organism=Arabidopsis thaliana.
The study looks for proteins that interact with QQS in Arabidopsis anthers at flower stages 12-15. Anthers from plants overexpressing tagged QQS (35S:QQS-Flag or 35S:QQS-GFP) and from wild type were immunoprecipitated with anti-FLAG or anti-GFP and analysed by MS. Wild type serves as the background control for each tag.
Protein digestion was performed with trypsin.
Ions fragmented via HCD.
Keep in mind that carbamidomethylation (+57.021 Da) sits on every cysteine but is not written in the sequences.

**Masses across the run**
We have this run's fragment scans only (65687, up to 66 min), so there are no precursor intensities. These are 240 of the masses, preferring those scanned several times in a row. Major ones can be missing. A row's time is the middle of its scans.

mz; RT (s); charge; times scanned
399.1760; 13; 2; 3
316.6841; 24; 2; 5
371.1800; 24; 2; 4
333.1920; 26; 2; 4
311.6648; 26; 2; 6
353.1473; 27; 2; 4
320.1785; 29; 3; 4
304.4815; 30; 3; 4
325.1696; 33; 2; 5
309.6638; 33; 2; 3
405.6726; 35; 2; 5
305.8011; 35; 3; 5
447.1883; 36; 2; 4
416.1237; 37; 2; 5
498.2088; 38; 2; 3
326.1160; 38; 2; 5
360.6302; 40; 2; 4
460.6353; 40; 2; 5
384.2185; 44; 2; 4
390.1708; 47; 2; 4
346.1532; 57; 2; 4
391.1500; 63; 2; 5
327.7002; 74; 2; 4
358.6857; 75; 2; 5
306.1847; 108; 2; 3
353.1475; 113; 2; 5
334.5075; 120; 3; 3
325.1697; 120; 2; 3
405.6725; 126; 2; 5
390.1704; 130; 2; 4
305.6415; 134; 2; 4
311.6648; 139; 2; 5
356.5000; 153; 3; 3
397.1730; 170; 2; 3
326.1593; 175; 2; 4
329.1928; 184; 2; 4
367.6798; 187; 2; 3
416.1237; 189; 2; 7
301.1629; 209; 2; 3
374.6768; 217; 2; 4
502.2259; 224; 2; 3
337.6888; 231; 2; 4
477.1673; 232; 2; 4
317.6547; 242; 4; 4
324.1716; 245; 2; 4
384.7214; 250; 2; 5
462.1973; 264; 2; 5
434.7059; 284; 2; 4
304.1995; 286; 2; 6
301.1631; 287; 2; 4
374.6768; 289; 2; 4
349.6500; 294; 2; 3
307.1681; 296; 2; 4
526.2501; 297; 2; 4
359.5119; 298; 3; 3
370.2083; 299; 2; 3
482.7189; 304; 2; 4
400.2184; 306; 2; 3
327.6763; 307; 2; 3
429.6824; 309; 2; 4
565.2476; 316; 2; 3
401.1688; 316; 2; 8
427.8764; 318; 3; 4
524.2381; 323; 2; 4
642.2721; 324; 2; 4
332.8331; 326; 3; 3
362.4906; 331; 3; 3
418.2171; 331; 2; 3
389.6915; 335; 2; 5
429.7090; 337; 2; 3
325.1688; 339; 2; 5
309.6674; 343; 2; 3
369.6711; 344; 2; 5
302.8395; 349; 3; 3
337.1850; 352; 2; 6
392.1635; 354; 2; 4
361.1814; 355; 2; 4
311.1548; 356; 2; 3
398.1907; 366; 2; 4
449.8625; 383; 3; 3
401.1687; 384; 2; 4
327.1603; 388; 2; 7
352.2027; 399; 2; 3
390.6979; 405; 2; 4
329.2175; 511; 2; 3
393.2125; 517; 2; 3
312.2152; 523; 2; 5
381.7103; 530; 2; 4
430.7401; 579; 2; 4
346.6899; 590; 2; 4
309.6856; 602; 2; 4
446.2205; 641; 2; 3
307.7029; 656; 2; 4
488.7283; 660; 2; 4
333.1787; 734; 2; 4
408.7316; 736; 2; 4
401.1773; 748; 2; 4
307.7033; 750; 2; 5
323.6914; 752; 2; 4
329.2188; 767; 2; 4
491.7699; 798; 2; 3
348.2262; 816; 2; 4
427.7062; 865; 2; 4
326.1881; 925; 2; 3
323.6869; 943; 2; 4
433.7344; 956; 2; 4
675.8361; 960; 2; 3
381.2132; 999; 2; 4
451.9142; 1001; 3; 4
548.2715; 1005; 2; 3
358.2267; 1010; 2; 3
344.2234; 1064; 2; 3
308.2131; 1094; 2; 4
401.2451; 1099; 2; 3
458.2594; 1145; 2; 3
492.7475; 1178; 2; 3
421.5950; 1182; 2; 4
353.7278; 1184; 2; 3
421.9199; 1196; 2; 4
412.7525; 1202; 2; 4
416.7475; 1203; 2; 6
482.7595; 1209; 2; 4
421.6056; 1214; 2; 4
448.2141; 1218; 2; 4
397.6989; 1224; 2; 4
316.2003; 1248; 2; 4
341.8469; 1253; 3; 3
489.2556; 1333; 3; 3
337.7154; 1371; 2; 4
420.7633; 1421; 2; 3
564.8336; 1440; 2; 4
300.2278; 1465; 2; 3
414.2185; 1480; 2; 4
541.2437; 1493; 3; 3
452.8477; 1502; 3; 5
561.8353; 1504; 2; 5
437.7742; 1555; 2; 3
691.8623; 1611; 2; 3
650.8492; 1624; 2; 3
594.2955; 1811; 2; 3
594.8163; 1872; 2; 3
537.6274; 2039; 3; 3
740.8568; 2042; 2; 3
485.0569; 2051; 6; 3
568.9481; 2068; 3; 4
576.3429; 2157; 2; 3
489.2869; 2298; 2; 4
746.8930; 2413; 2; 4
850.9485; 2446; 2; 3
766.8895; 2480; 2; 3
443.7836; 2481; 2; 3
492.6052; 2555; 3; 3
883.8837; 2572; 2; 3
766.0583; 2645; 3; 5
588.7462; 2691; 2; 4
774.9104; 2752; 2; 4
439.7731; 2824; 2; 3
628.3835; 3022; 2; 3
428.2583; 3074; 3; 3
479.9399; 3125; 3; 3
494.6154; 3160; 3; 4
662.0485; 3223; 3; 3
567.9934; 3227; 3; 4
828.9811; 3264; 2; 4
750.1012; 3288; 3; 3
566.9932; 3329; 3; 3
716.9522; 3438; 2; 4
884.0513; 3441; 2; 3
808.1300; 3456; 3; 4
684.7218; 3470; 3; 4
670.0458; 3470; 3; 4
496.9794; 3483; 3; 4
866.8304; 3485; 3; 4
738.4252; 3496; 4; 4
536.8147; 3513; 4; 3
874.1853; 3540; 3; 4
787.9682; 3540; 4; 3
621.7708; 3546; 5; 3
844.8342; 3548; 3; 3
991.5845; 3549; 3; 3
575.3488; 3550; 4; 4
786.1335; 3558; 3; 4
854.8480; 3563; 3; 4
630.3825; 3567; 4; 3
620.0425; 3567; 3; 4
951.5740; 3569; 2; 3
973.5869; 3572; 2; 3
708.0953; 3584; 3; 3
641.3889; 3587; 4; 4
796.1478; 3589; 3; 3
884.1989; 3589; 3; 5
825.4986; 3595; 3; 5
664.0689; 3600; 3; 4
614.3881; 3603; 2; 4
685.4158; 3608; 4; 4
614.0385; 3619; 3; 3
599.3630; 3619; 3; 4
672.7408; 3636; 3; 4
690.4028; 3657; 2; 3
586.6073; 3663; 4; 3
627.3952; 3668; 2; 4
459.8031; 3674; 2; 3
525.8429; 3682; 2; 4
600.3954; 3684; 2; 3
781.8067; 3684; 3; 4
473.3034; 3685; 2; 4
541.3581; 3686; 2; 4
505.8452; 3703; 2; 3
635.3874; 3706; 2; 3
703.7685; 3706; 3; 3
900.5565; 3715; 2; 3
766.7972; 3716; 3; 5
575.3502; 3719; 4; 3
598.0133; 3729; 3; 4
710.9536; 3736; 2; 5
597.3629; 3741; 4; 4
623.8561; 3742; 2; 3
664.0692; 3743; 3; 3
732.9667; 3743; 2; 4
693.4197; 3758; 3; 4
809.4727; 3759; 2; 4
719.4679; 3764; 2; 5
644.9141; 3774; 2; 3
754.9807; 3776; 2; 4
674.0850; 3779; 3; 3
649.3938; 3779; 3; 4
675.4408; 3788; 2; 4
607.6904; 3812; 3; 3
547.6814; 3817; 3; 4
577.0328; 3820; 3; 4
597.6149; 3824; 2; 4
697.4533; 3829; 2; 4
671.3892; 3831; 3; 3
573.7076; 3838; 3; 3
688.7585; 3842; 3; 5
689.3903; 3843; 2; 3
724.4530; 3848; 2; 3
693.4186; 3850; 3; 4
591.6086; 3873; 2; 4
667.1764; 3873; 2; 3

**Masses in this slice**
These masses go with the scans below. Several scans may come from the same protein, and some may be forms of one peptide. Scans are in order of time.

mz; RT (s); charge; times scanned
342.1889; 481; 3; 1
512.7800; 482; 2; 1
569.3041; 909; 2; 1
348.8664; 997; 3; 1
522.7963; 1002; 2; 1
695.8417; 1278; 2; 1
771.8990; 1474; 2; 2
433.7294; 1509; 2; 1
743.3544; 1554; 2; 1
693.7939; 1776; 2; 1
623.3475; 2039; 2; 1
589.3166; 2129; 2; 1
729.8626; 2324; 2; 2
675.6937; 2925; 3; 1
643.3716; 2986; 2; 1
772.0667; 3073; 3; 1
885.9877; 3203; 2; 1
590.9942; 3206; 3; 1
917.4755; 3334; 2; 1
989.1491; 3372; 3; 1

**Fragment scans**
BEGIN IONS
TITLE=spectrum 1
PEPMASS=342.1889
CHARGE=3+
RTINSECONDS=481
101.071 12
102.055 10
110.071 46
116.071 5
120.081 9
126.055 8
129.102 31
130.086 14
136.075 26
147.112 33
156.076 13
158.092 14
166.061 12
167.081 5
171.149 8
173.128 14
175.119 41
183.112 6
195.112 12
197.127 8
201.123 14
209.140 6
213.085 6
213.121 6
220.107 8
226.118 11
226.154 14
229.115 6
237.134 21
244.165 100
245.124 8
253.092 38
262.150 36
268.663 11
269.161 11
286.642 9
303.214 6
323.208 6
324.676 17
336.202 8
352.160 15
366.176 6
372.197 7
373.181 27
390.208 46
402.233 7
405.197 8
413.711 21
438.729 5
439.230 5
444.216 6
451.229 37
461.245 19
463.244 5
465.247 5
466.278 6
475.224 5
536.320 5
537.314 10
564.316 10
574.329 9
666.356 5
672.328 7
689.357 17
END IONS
Matches:
#1 VVHDLAQSR (prob. 99%)
Protein: Protein TIC110, chloroplastic (TIC110, Q8LPR9)
Explained peaks: immonium Q at 101.07; immonium H at 110.07; y1-NH3 at 158.09; a2 at 171.15; y1 at 175.12; internal-DL-CO at 201.12; internal-VH-CO at 209.14; b4^2 at 226.12; internal-DL at 229.12; internal-VH at 237.13; y2-NH3 at 245.12; internal-HD at 253.09; y2 at 262.15; b3 at 336.20; internal-VHD at 352.16; internal-HDL at 366.18; y3-H2O at 372.20; y3-NH3 at 373.18; y3 at 390.21; y7-NH3^2 at 405.20; y7^2 at 413.71; y4-NH3 at 444.22; b4 at 451.23; y4 at 461.25; y8^2 at 463.24; internal-VHDL at 465.25; a5 at 536.32; b5 at 564.32; y5 at 574.33; y6-NH3 at 672.33; y6 at 689.36

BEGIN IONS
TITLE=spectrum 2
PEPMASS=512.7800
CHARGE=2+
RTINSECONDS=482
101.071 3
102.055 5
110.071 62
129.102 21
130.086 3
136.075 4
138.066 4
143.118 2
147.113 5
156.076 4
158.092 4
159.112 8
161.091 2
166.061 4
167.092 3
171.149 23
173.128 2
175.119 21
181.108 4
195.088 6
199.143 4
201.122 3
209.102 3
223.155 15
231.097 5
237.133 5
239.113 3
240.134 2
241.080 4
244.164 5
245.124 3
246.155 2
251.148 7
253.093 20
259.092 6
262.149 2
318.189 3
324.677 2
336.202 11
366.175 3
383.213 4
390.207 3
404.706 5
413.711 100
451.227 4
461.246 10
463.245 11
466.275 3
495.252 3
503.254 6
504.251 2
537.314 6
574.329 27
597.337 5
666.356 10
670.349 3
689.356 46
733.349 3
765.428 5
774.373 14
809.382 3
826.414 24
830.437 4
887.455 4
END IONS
The same neutral mass as scan 1, at another charge and at about the same time. Recurring here: that scan's y1, y2, y3, y4, y5, y6, y7^2 and y8^2.
Matches:
#1 VVHDLAQSR (prob. 99%)
Protein: Protein TIC110, chloroplastic (TIC110, Q8LPR9)
Explained peaks: immonium Q at 101.07; immonium H at 110.07; y1-NH3 at 158.09; a2 at 171.15; y1 at 175.12; b2 at 199.14; internal-VH at 237.13; y2-NH3 at 245.12; internal-HD at 253.09; y2 at 262.15; b3-H2O at 318.19; b3 at 336.20; internal-HDL at 366.18; y3 at 390.21; y7-H2O^2 at 404.71; y7^2 at 413.71; b4 at 451.23; y4 at 461.25; y8^2 at 463.25; y5 at 574.33; y6 at 689.36; y7-NH3 at 809.38; y7 at 826.41

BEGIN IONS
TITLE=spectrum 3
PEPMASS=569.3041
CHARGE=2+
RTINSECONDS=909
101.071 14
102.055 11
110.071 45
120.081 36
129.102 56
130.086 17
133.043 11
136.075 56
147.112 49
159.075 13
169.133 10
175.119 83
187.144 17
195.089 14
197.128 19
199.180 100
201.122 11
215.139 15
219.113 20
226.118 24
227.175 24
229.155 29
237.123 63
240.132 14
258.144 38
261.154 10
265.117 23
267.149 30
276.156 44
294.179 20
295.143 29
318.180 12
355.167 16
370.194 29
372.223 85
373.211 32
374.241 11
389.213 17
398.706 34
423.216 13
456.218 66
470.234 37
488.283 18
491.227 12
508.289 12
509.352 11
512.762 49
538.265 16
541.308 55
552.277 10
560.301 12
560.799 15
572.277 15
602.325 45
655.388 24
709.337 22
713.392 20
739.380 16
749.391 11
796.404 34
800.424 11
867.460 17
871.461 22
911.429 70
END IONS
Matches:
#1 LLDGHNVVDR (prob. 99%)
Protein: Acyl-coenzyme A oxidase 3, peroxisomal (ACX3, P0CZ23)
Explained peaks: immonium H at 110.07; y1 at 175.12; a2 at 199.18; b2 at 227.18; y6^2 at 370.19; y3 at 389.21; y7^2 at 398.71; y8^2 at 456.22; y4 at 488.28; y9^2 at 512.76; prec-H2O^2 at 560.30; prec-H2O^2+i at 560.80; y5 at 602.33; y6 at 739.38; b7 at 749.39; y7 at 796.40; y8 at 911.43

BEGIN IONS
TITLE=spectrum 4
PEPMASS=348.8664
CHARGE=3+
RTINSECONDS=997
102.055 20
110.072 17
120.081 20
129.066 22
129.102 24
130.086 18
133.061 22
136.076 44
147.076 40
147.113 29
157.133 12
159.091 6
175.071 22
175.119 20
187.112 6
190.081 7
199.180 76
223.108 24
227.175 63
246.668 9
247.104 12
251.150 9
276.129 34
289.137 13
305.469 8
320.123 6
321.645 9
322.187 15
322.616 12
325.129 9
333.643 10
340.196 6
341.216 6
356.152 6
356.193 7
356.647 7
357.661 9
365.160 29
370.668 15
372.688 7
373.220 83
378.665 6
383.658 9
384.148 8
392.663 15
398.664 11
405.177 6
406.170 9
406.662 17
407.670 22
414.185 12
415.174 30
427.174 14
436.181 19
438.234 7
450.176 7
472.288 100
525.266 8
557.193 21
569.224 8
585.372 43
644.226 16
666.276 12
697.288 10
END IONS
Matches:
#1 AIHVVSSGFK (prob. 90%)
Protein: Acyl-coenzyme A oxidase 3, peroxisomal (ACX3, P0CZ23) (or a close relative)
Explained peaks: immonium H at 110.07; immonium F at 120.08; y1-H2O at 129.10; y1-NH3 at 130.09; y1 at 147.11; a2 at 157.13; b3 at 322.19; y4 at 438.23; y5 at 525.27

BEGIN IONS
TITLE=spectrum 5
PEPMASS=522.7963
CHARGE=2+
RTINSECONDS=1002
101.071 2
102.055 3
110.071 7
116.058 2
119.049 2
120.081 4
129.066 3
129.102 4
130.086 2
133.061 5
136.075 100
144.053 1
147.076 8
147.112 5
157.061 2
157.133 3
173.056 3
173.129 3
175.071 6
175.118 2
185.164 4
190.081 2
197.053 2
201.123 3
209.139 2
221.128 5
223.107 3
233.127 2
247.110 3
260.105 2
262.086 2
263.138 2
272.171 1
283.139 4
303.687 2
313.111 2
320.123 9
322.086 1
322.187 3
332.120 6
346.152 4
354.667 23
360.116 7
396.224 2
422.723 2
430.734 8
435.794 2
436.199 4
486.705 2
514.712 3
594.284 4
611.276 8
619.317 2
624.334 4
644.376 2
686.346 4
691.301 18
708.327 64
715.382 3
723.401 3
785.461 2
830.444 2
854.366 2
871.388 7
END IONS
Matches:
#1 AIHVVSSGFK (prob. 90%)
Protein: Acyl-coenzyme A oxidase 3, peroxisomal (ACX3, P0CZ23) (or a close relative)
Explained peaks: immonium H at 110.07; immonium F at 120.08; y1-H2O at 129.10; y1-NH3 at 130.09; y1 at 147.11; a2 at 157.13; y5^2 at 263.14; b3 at 322.19; y8^2 at 430.73; y6 at 624.33; y7 at 723.40

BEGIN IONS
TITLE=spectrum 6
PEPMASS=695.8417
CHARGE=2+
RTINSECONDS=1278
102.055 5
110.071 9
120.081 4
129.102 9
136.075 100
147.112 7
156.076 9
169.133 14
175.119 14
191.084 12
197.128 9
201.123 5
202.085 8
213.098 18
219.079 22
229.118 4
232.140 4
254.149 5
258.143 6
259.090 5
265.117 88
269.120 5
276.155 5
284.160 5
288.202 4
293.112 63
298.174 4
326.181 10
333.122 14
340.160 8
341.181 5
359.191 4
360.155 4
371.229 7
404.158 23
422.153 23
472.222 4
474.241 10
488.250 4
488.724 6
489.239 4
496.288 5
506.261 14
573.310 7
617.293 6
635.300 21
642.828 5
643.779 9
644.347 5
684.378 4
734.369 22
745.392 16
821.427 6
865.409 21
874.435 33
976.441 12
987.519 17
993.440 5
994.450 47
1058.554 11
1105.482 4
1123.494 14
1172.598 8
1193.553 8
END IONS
Matches:
#1 M[+15.9949]ANAIETAVNQGR (prob. 99%)
Protein: Protein TIC110, chloroplastic (TIC110, Q8LPR9)
Explained peaks: immonium E at 102.06; y1 at 175.12; a2 at 191.08; b2 at 219.08; y2 at 232.14; b3 at 333.12; b4-CH4SO at 340.16; b4 at 404.16; y4 at 474.24; y5 at 573.31; y6 at 644.35; y7 at 745.39; y8 at 874.44; y9 at 987.52; y10 at 1058.55; y11 at 1172.60

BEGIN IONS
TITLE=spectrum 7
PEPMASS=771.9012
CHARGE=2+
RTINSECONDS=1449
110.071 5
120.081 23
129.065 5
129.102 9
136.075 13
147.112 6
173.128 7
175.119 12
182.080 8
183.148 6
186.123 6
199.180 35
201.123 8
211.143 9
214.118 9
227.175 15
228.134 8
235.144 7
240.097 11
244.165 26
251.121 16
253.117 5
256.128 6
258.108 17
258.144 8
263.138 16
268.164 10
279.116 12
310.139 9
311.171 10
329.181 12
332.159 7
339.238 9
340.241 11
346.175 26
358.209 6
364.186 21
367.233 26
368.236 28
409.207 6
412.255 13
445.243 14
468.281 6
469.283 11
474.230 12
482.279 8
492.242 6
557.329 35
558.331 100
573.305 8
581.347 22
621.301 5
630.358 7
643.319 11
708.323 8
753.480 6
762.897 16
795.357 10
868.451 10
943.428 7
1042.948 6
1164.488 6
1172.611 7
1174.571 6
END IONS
Matches:
#1 EQIDSLKEEINPK (prob. 90%)
Protein: UDP-glycosyltransferase 75D1 (UGT75D1, O23406)
Explained peaks: y1-H2O at 129.10; y1 at 147.11; b2-H2O at 240.10; y2 at 244.17; b2 at 258.11; y3 at 358.21; prec-H2O^2 at 762.90; y10 at 1172.61

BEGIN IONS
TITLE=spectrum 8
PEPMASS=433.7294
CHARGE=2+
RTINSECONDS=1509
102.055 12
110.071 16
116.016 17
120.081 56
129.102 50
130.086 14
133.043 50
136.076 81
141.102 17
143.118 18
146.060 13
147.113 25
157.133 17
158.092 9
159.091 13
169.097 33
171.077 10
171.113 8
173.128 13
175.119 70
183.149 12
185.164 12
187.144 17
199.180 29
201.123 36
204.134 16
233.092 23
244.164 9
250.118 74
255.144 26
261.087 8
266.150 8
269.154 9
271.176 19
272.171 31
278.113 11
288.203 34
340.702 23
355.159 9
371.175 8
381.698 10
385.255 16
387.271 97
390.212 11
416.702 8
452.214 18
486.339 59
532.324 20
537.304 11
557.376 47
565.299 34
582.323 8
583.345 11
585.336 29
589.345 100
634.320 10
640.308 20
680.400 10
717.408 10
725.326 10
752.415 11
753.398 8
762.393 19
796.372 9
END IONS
Matches:
#1 NYGFIPR (prob. 99%)
Protein: Soluble inorganic pyrophosphatase 2 (PPA2, P21216) (or a close relative)
Explained peaks: immonium F at 120.08; immonium Y at 136.08; y1-NH3 at 158.09; y1 at 175.12; a2 at 250.12; y2-NH3 at 255.14; b2-NH3 at 261.09; y2 at 272.17; b2 at 278.11; y3 at 385.26; y4 at 532.32; y5 at 589.35; y6 at 752.42

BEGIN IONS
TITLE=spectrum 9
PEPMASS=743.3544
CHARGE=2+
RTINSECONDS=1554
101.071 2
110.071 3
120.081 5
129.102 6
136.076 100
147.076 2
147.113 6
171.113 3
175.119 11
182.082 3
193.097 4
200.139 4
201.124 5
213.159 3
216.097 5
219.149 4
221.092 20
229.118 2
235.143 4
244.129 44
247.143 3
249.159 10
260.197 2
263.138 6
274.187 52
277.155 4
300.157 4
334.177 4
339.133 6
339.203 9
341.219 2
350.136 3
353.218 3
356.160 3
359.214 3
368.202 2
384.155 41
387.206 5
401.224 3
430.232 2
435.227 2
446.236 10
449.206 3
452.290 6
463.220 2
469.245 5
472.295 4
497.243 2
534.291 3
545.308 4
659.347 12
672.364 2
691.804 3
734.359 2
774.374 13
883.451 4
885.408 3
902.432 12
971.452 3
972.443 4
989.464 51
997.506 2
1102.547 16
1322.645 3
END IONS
Matches:
#1 YGYLSQDNVGDVR (prob. 99%)
Protein: Acyl-coenzyme A oxidase 3, peroxisomal (ACX3, P0CZ23) (or a close relative)
Explained peaks: immonium Q at 101.07; immonium Y at 136.08; y1 at 175.12; a2 at 193.10; internal-LS at 201.12; internal-SQ at 216.10; b2 at 221.09; internal-YL-CO at 249.16; y2 at 274.19; internal-YL at 277.16; internal-GYL at 334.18; a3 at 356.16; b3 at 384.16; y4 at 446.24; a4 at 469.25; b4 at 497.24; y5 at 545.31; y6 at 659.35; y7 at 774.37; y8-NH3 at 885.41; y8 at 902.43; y9-H2O at 971.45; y9-NH3 at 972.44; y9 at 989.46; y10 at 1102.55

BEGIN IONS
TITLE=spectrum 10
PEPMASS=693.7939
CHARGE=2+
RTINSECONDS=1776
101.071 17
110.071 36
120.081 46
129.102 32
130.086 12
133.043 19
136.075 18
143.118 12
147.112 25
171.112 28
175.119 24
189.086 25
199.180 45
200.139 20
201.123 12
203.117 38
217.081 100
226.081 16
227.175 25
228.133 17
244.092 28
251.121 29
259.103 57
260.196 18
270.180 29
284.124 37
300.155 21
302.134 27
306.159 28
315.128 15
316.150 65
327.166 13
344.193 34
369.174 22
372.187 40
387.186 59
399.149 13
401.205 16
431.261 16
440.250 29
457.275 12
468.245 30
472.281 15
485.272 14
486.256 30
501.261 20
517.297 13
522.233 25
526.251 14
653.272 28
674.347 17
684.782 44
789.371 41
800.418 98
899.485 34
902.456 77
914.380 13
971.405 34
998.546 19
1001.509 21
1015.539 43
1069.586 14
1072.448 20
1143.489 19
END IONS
Matches:
#1 QDATGNFMSEMR (prob. 99%)
Protein: UDP-glycosyltransferase 75D1 (UGT75D1, O23406)
Explained peaks: a1 at 101.07; immonium F at 120.08; y1 at 175.12; b2-H2O at 226.08; b2 at 244.09; y2 at 306.16; b3 at 315.13; b4-NH3 at 399.15; y4 at 522.23; y5 at 653.27; prec-H2O^2 at 684.78; y7 at 914.38; y8 at 971.41; y9 at 1072.45; y10 at 1143.49

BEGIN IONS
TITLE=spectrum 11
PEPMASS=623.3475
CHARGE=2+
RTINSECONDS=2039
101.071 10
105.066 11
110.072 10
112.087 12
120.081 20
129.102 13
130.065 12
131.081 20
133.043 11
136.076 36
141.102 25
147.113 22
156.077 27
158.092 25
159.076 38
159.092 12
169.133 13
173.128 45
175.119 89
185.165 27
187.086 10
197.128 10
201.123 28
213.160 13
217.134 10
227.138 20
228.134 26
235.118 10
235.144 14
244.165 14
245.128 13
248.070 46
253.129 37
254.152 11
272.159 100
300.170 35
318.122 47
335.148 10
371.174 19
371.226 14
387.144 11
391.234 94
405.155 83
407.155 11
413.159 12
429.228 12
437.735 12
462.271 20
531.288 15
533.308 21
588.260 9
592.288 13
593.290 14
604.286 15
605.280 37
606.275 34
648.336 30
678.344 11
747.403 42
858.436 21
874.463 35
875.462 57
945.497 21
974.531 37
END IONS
Matches:
#1 SAIVQVDAAPFK (prob. 99%)
Protein: Small ribosomal subunit protein eS8z (RPS8A, Q93VG5) (or a close relative)
Explained peaks: immonium Q at 101.07; immonium F at 120.08; y1-H2O at 129.10; a2 at 131.08; y1 at 147.11; b2 at 159.08; a3 at 244.17; b3-H2O at 254.15; b3 at 272.16; b4 at 371.23; y3 at 391.23; y8-H2O^2 at 429.23; y4 at 462.27; y5 at 533.31; y6 at 648.34; y7 at 747.40; y8-NH3 at 858.44; y8 at 875.46; y9 at 974.53

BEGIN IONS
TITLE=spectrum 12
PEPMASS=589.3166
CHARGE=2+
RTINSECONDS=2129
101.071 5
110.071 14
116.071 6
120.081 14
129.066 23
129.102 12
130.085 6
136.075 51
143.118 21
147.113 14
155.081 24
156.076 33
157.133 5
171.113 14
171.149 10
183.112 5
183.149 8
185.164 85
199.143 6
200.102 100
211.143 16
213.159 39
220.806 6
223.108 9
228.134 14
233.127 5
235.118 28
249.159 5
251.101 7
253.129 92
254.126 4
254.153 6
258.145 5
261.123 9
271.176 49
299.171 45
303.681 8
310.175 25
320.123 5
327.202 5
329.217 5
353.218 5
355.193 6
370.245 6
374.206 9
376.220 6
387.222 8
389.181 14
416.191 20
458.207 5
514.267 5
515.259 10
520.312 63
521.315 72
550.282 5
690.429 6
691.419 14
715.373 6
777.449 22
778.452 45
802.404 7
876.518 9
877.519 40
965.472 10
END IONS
Matches:
#1 VLYSSIVYPH (prob. 99%)
Protein: Soluble inorganic pyrophosphatase 2 (PPA2, P21216)
Explained peaks: immonium H at 110.07; immonium Y at 136.08; y1 at 156.08; a2 at 185.16; b2 at 213.16; y2-H2O at 235.12; y2 at 253.13; b3 at 376.22; internal-SSIV at 387.22; y3 at 416.19; y4 at 515.26; b5 at 550.28; y6 at 715.37; y7 at 802.40; y8 at 965.47

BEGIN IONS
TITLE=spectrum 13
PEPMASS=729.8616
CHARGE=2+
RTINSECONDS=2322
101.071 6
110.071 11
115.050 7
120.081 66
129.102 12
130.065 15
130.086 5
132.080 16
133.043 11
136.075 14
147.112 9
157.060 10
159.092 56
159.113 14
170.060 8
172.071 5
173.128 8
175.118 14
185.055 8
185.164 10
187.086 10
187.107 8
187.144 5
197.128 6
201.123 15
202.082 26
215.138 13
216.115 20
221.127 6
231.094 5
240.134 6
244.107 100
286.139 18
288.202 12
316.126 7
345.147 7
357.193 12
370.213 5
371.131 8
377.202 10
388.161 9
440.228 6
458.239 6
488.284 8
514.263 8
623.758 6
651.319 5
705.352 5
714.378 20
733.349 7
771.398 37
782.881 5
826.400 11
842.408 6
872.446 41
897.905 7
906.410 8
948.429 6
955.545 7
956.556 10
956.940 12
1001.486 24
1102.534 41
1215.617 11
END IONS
Matches:
#1 GWLTETGPEAELR (prob. 99%)
Protein: Acyl-coenzyme A oxidase 3, peroxisomal (ACX3, P0CZ23)
Explained peaks: immonium W at 159.09; y1 at 175.12; internal-LT-CO at 187.14; internal-LT-H2O at 197.13; internal-LT at 215.14; a2 at 216.12; b2 at 244.11; y2 at 288.20; b3 at 357.19; b4-H2O at 440.23; b4 at 458.24; y4 at 488.28; y6 at 714.38; y7 at 771.40; b8 at 842.41; y8 at 872.45; y9 at 1001.49; y10 at 1102.53; y11 at 1215.62

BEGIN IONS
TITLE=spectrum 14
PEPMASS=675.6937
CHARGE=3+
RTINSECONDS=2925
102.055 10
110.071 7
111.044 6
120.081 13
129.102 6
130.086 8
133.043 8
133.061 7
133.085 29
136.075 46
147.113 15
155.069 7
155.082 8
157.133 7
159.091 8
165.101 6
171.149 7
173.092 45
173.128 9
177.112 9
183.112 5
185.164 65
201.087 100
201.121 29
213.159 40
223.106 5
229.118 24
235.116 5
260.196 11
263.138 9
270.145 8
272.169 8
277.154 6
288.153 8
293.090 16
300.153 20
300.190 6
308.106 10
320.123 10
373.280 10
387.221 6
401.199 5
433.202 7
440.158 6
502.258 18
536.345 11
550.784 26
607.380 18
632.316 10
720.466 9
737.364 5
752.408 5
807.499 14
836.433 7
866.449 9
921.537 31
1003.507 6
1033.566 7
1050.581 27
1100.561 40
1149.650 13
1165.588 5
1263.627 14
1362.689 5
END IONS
Compared with scan 12, the neutral mass is about 847.44 Da heavier. Shared peaks include scan 12's b2. Shifted by that mass: scan 12's y1 to 1003.51 (y8 here), y2 to 1100.56 (y9 here), y3 to 1263.63 (y10 here), y4 to 1362.69 (y11 here).
Matches:
#1 VLYSSIVYPHNYGFIPR (prob. 98%)
Protein: Soluble inorganic pyrophosphatase 2 (PPA2, P21216)
Explained peaks: immonium H at 110.07; immonium F at 120.08; immonium Y at 136.08; a2 at 185.16; b2 at 213.16; internal-SSI-H2O at 270.15; y2 at 272.17; internal-SSI at 288.15; internal-SIV at 300.19; internal-SSIV at 387.22; y8^2 at 502.26; y9^2 at 550.78; y10^2 at 632.32; y6 at 752.41; y7 at 866.45; y8 at 1003.51; y9 at 1100.56; y10 at 1263.63; y11 at 1362.69
Likely also present: AEVENSIAYLLK, charge 2, m/z 675.37; its peaks: y1 at 147.11; b2 at 201.09; y2 at 260.20; b3 at 300.15; y3 at 373.28; y4 at 536.35; y5 at 607.38; y6 at 720.47; y7 at 807.50; y8 at 921.54; y9 at 1050.58; y10 at 1149.65

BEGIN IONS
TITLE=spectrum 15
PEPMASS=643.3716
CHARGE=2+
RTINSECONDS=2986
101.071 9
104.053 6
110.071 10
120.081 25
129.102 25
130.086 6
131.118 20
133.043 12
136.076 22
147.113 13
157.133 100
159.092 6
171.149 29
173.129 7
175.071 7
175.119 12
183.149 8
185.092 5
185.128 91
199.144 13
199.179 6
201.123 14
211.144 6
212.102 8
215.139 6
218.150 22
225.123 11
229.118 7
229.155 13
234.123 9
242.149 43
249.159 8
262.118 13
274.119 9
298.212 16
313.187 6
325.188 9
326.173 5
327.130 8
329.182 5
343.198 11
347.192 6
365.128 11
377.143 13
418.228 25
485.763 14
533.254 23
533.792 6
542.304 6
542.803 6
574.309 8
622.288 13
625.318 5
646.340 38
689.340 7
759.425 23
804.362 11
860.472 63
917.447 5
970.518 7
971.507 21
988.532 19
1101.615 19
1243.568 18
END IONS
Matches:
#1 AILQTILDAEAK (prob. 99%)
Protein: Acyl-coenzyme A oxidase 3, peroxisomal (ACX3, P0CZ23)
Explained peaks: immonium Q at 101.07; y1-H2O at 129.10; y1-NH3 at 130.09; y1 at 147.11; a2 at 157.13; b2 at 185.13; y2-NH3 at 201.12; internal-TI at 215.14; y2 at 218.15; internal-LD at 229.12; internal-LQ at 242.15; b3 at 298.21; internal-LQT-H2O at 325.19; y3-H2O at 329.18; internal-LQT at 343.20; y3 at 347.19; y4 at 418.23; y9-H2O^2 at 485.76; y5 at 533.25; y10-H2O^2 at 542.30; y10-NH3^2 at 542.80; y6 at 646.34; y7 at 759.43; y8 at 860.47; y9-H2O at 970.52; y9-NH3 at 971.51; y9 at 988.53; y10 at 1101.62

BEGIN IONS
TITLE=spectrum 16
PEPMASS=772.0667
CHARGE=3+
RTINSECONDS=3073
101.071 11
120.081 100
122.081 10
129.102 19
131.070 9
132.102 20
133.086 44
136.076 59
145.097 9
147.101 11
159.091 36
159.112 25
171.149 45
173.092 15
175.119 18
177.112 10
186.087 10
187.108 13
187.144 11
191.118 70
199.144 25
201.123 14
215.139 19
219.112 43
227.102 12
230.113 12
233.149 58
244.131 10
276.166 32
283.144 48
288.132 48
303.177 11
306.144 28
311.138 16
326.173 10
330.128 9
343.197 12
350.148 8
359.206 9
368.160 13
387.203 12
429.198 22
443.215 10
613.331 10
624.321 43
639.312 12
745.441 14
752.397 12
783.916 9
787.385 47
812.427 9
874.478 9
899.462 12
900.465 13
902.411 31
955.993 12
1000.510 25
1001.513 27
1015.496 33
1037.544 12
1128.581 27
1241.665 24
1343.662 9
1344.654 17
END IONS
Matches:
#1 AFSVTANGPEVLLLDYPSHQR (prob. 99%)
Protein: Acyl-coenzyme A oxidase 3, peroxisomal (ACX3, P0CZ23)
Explained peaks: immonium Q at 101.07; immonium F at 120.08; immonium Y at 136.08; internal-TA-CO at 145.10; internal-SV-CO at 159.11; internal-TA at 173.09; y1 at 175.12; internal-AN at 186.09; internal-SV at 187.11; a2 at 191.12; internal-VT at 201.12; b2 at 219.11; internal-PE at 227.10; b3-H2O at 288.13; y2 at 303.18; b3 at 306.14; internal-PEV at 326.17; b4-H2O at 387.20; y5 at 624.32; y13^2 at 783.92; y6 at 787.39; y14^2 at 812.43; y7 at 902.41; y8 at 1015.50; y9 at 1128.58; y10 at 1241.67

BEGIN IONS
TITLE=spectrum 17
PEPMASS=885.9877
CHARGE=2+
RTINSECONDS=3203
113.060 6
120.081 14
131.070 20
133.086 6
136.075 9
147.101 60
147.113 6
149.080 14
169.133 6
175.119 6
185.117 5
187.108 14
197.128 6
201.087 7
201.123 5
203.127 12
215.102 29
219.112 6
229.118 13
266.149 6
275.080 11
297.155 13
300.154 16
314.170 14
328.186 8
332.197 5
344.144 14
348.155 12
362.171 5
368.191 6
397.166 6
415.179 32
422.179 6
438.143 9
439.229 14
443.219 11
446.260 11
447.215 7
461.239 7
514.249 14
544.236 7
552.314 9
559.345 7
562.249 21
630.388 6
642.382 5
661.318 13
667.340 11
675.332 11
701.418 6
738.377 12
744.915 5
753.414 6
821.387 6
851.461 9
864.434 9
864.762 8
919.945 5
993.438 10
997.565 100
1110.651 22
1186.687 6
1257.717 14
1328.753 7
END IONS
Matches:
#1 VDVEAFLPAQAAIDAIK (prob. 99%)
Protein: Soluble inorganic pyrophosphatase 2 (PPA2, P21216)
Explained peaks: immonium F at 120.08; y1 at 147.11; a2 at 187.11; b2 at 215.10; internal-PAQ at 297.16; internal-VEA at 300.15; b3 at 314.17; internal-AFL at 332.20; internal-DVE at 344.14; internal-EAF at 348.16; internal-PAQA at 368.19; internal-DVEA at 415.18; internal-PAQAA at 439.23; y4 at 446.26; internal-EAFL at 461.24; b5 at 514.25; internal-PAQAAI at 552.31; y5 at 559.35; b6 at 661.32; y7 at 701.42; y10 at 997.57; y11 at 1110.65; y12 at 1257.72; y13 at 1328.75

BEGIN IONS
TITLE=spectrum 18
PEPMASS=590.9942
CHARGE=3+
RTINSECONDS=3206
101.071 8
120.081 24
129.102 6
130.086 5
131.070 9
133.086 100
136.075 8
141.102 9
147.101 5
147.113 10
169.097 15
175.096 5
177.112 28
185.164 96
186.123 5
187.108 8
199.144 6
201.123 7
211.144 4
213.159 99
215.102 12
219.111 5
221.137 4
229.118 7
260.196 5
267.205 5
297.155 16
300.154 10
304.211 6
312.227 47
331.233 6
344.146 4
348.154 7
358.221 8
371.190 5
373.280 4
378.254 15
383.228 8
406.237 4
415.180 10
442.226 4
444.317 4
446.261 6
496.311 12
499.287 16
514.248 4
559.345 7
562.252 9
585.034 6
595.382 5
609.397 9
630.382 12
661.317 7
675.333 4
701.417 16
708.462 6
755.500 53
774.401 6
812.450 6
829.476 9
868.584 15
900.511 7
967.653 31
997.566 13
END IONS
Same neutral mass as scan 17, in a different charge state and at about the same time. The peaks in common include that scan's b2, b5, b6, y1, y4, y5, y7 and y10.
Matches:
#1 VDVEAFLPAQAAIDAIK (prob. 99%)
Protein: Soluble inorganic pyrophosphatase 2 (PPA2, P21216)
Explained peaks: immonium Q at 101.07; immonium F at 120.08; y1-H2O at 129.10; y1-NH3 at 130.09; y1 at 147.11; a2 at 187.11; b2 at 215.10; y2 at 260.20; internal-PAQ at 297.16; internal-VEA at 300.15; y3 at 331.23; internal-DVE at 344.15; internal-EAF at 348.15; internal-AAID at 371.19; y8-H2O^2 at 406.24; internal-DVEA at 415.18; y4 at 446.26; y10^2 at 499.29; b5 at 514.25; y5 at 559.35; y6 at 630.38; b6 at 661.32; y7 at 701.42; b7 at 774.40; y8-NH3 at 812.45; y8 at 829.48; y9 at 900.51; y10 at 997.57

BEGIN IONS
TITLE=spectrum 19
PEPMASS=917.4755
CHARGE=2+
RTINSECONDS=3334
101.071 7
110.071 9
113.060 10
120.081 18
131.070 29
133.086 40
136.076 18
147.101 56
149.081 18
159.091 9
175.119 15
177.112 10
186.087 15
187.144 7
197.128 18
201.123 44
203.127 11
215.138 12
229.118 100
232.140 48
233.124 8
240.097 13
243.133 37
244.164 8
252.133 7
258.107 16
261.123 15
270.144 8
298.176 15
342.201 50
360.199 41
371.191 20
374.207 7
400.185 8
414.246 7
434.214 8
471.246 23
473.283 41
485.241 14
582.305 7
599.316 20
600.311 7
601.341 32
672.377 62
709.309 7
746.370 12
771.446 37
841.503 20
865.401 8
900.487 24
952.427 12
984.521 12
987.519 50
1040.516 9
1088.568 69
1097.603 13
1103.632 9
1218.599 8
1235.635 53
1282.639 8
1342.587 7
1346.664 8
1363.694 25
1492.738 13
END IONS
Matches:
#1 DLLEQFTSEVAQLQGR (prob. 99%)
Protein: Acyl-coenzyme A oxidase 3, peroxisomal (ACX3, P0CZ23)
Explained peaks: immonium Q at 101.07; immonium F at 120.08; y1 at 175.12; internal-QG at 186.09; a2 at 201.12; internal-LE-CO at 215.14; b2 at 229.12; y2 at 232.14; internal-EQ-H2O at 240.10; internal-LE at 243.13; internal-EQ at 258.11; b3 at 342.20; y3 at 360.20; internal-LEQ at 371.19; b4 at 471.25; y4 at 473.28; y5 at 601.34; y6 at 672.38; b6 at 746.37; y7 at 771.45; y8 at 900.49; y9 at 987.52; y10 at 1088.57; y11-NH3 at 1218.60; y11 at 1235.64; y12-NH3 at 1346.66; y12 at 1363.69; y13 at 1492.74
Likely also present: LANPTFGDLNHLISATMSGVTCCLR, charge 3, m/z 916.78; its peaks: y5 at 709.31; y7 at 865.40; y8 at 952.43; y12 at 1342.59

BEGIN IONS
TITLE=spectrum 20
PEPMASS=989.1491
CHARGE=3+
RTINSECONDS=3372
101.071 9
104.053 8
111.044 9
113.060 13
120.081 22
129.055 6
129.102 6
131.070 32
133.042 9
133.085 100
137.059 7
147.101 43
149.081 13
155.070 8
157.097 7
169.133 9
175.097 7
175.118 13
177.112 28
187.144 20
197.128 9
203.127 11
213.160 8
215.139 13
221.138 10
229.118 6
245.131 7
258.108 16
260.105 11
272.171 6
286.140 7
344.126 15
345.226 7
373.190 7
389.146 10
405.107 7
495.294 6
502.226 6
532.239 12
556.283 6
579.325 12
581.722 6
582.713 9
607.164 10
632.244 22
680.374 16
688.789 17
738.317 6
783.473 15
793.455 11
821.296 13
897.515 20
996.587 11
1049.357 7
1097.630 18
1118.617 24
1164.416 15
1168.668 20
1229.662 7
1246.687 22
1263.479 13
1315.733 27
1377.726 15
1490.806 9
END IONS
Matches:
#1 TICEDSDPMDVLVLMQEPVLTGSFLR (prob. 99%)
Protein: Soluble inorganic pyrophosphatase 2 (PPA2, P21216)
Explained peaks: immonium Q at 101.07; immonium M at 104.05; immonium F at 120.08; immonium C(cam) at 133.04; y1 at 175.12; a2 at 187.14; b2-H2O at 197.13; b2 at 215.14; internal-DPM at 344.13; internal-LMQ at 373.19; internal-MQE at 389.15; internal-CED at 405.11; y9^2 at 495.29; internal-PMDVL at 556.28; y5 at 579.33; y6 at 680.37; y7 at 793.46; b7 at 821.30; y10 at 1118.62; b10 at 1164.42; y11-NH3 at 1229.66; y11 at 1246.69; b11 at 1263.48; y12 at 1377.73; y13 at 1490.81

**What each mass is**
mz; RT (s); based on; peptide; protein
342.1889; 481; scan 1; VVHDLAQSR; TIC110
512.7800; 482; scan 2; VVHDLAQSR; TIC110
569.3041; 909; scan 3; LLDGHNVVDR; ACX3
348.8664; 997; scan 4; AIHVVSSGFK; ACX3 (or a close relative)
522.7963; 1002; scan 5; AIHVVSSGFK; ACX3 (or a close relative)
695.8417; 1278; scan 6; M[+15.9949]ANAIETAVNQGR; TIC110
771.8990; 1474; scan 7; EQIDSLKEEINPK; UGT75D1
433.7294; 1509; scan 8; NYGFIPR; PPA2 (or a close relative)
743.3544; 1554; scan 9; YGYLSQDNVGDVR; ACX3 (or a close relative)
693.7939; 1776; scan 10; QDATGNFMSEMR; UGT75D1
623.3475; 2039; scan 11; SAIVQVDAAPFK; RPS8A (or a close relative)
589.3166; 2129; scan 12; VLYSSIVYPH; PPA2
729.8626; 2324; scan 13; GWLTETGPEAELR; ACX3
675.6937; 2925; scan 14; VLYSSIVYPHNYGFIPR; PPA2
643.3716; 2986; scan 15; AILQTILDAEAK; ACX3
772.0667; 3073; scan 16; AFSVTANGPEVLLLDYPSHQR; ACX3
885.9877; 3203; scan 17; VDVEAFLPAQAAIDAIK; PPA2
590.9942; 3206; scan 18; VDVEAFLPAQAAIDAIK; PPA2
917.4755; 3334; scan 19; DLLEQFTSEVAQLQGR; ACX3
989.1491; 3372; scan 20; TICEDSDPMDVLVLMQEPVLTGSFLR; PPA2

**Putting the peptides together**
- Scans 1, 2 and 6: 2 peptides of Protein TIC110, chloroplastic (TIC110, Q8LPR9). These scans cover residues 827-839 and 906-914 of its 1016 residues.
- Scans 3, 4, 5, 9, 13, 15, 16 and 19: 7 peptides of Acyl-coenzyme A oxidase 3, peroxisomal (ACX3, P0CZ23). These scans cover residues 56-65, 119-131, 363-383, 416-425, 536-551, 577-588 and 619-631 of its 675 residues. 2 of the peptides could also come from a close relative.
- Scans 7 and 10: 2 peptides of UDP-glycosyltransferase 75D1 (UGT75D1, O23406). These scans cover residues 91-102 and 214-226 of its 474 residues.
- Scans 8, 12, 14, 17, 18 and 20: 5 peptides of Soluble inorganic pyrophosphatase 2 (PPA2, P21216). These scans cover residues 83-125 and 186-202 of its 218 residues. 1 of the peptides could also come from a close relative.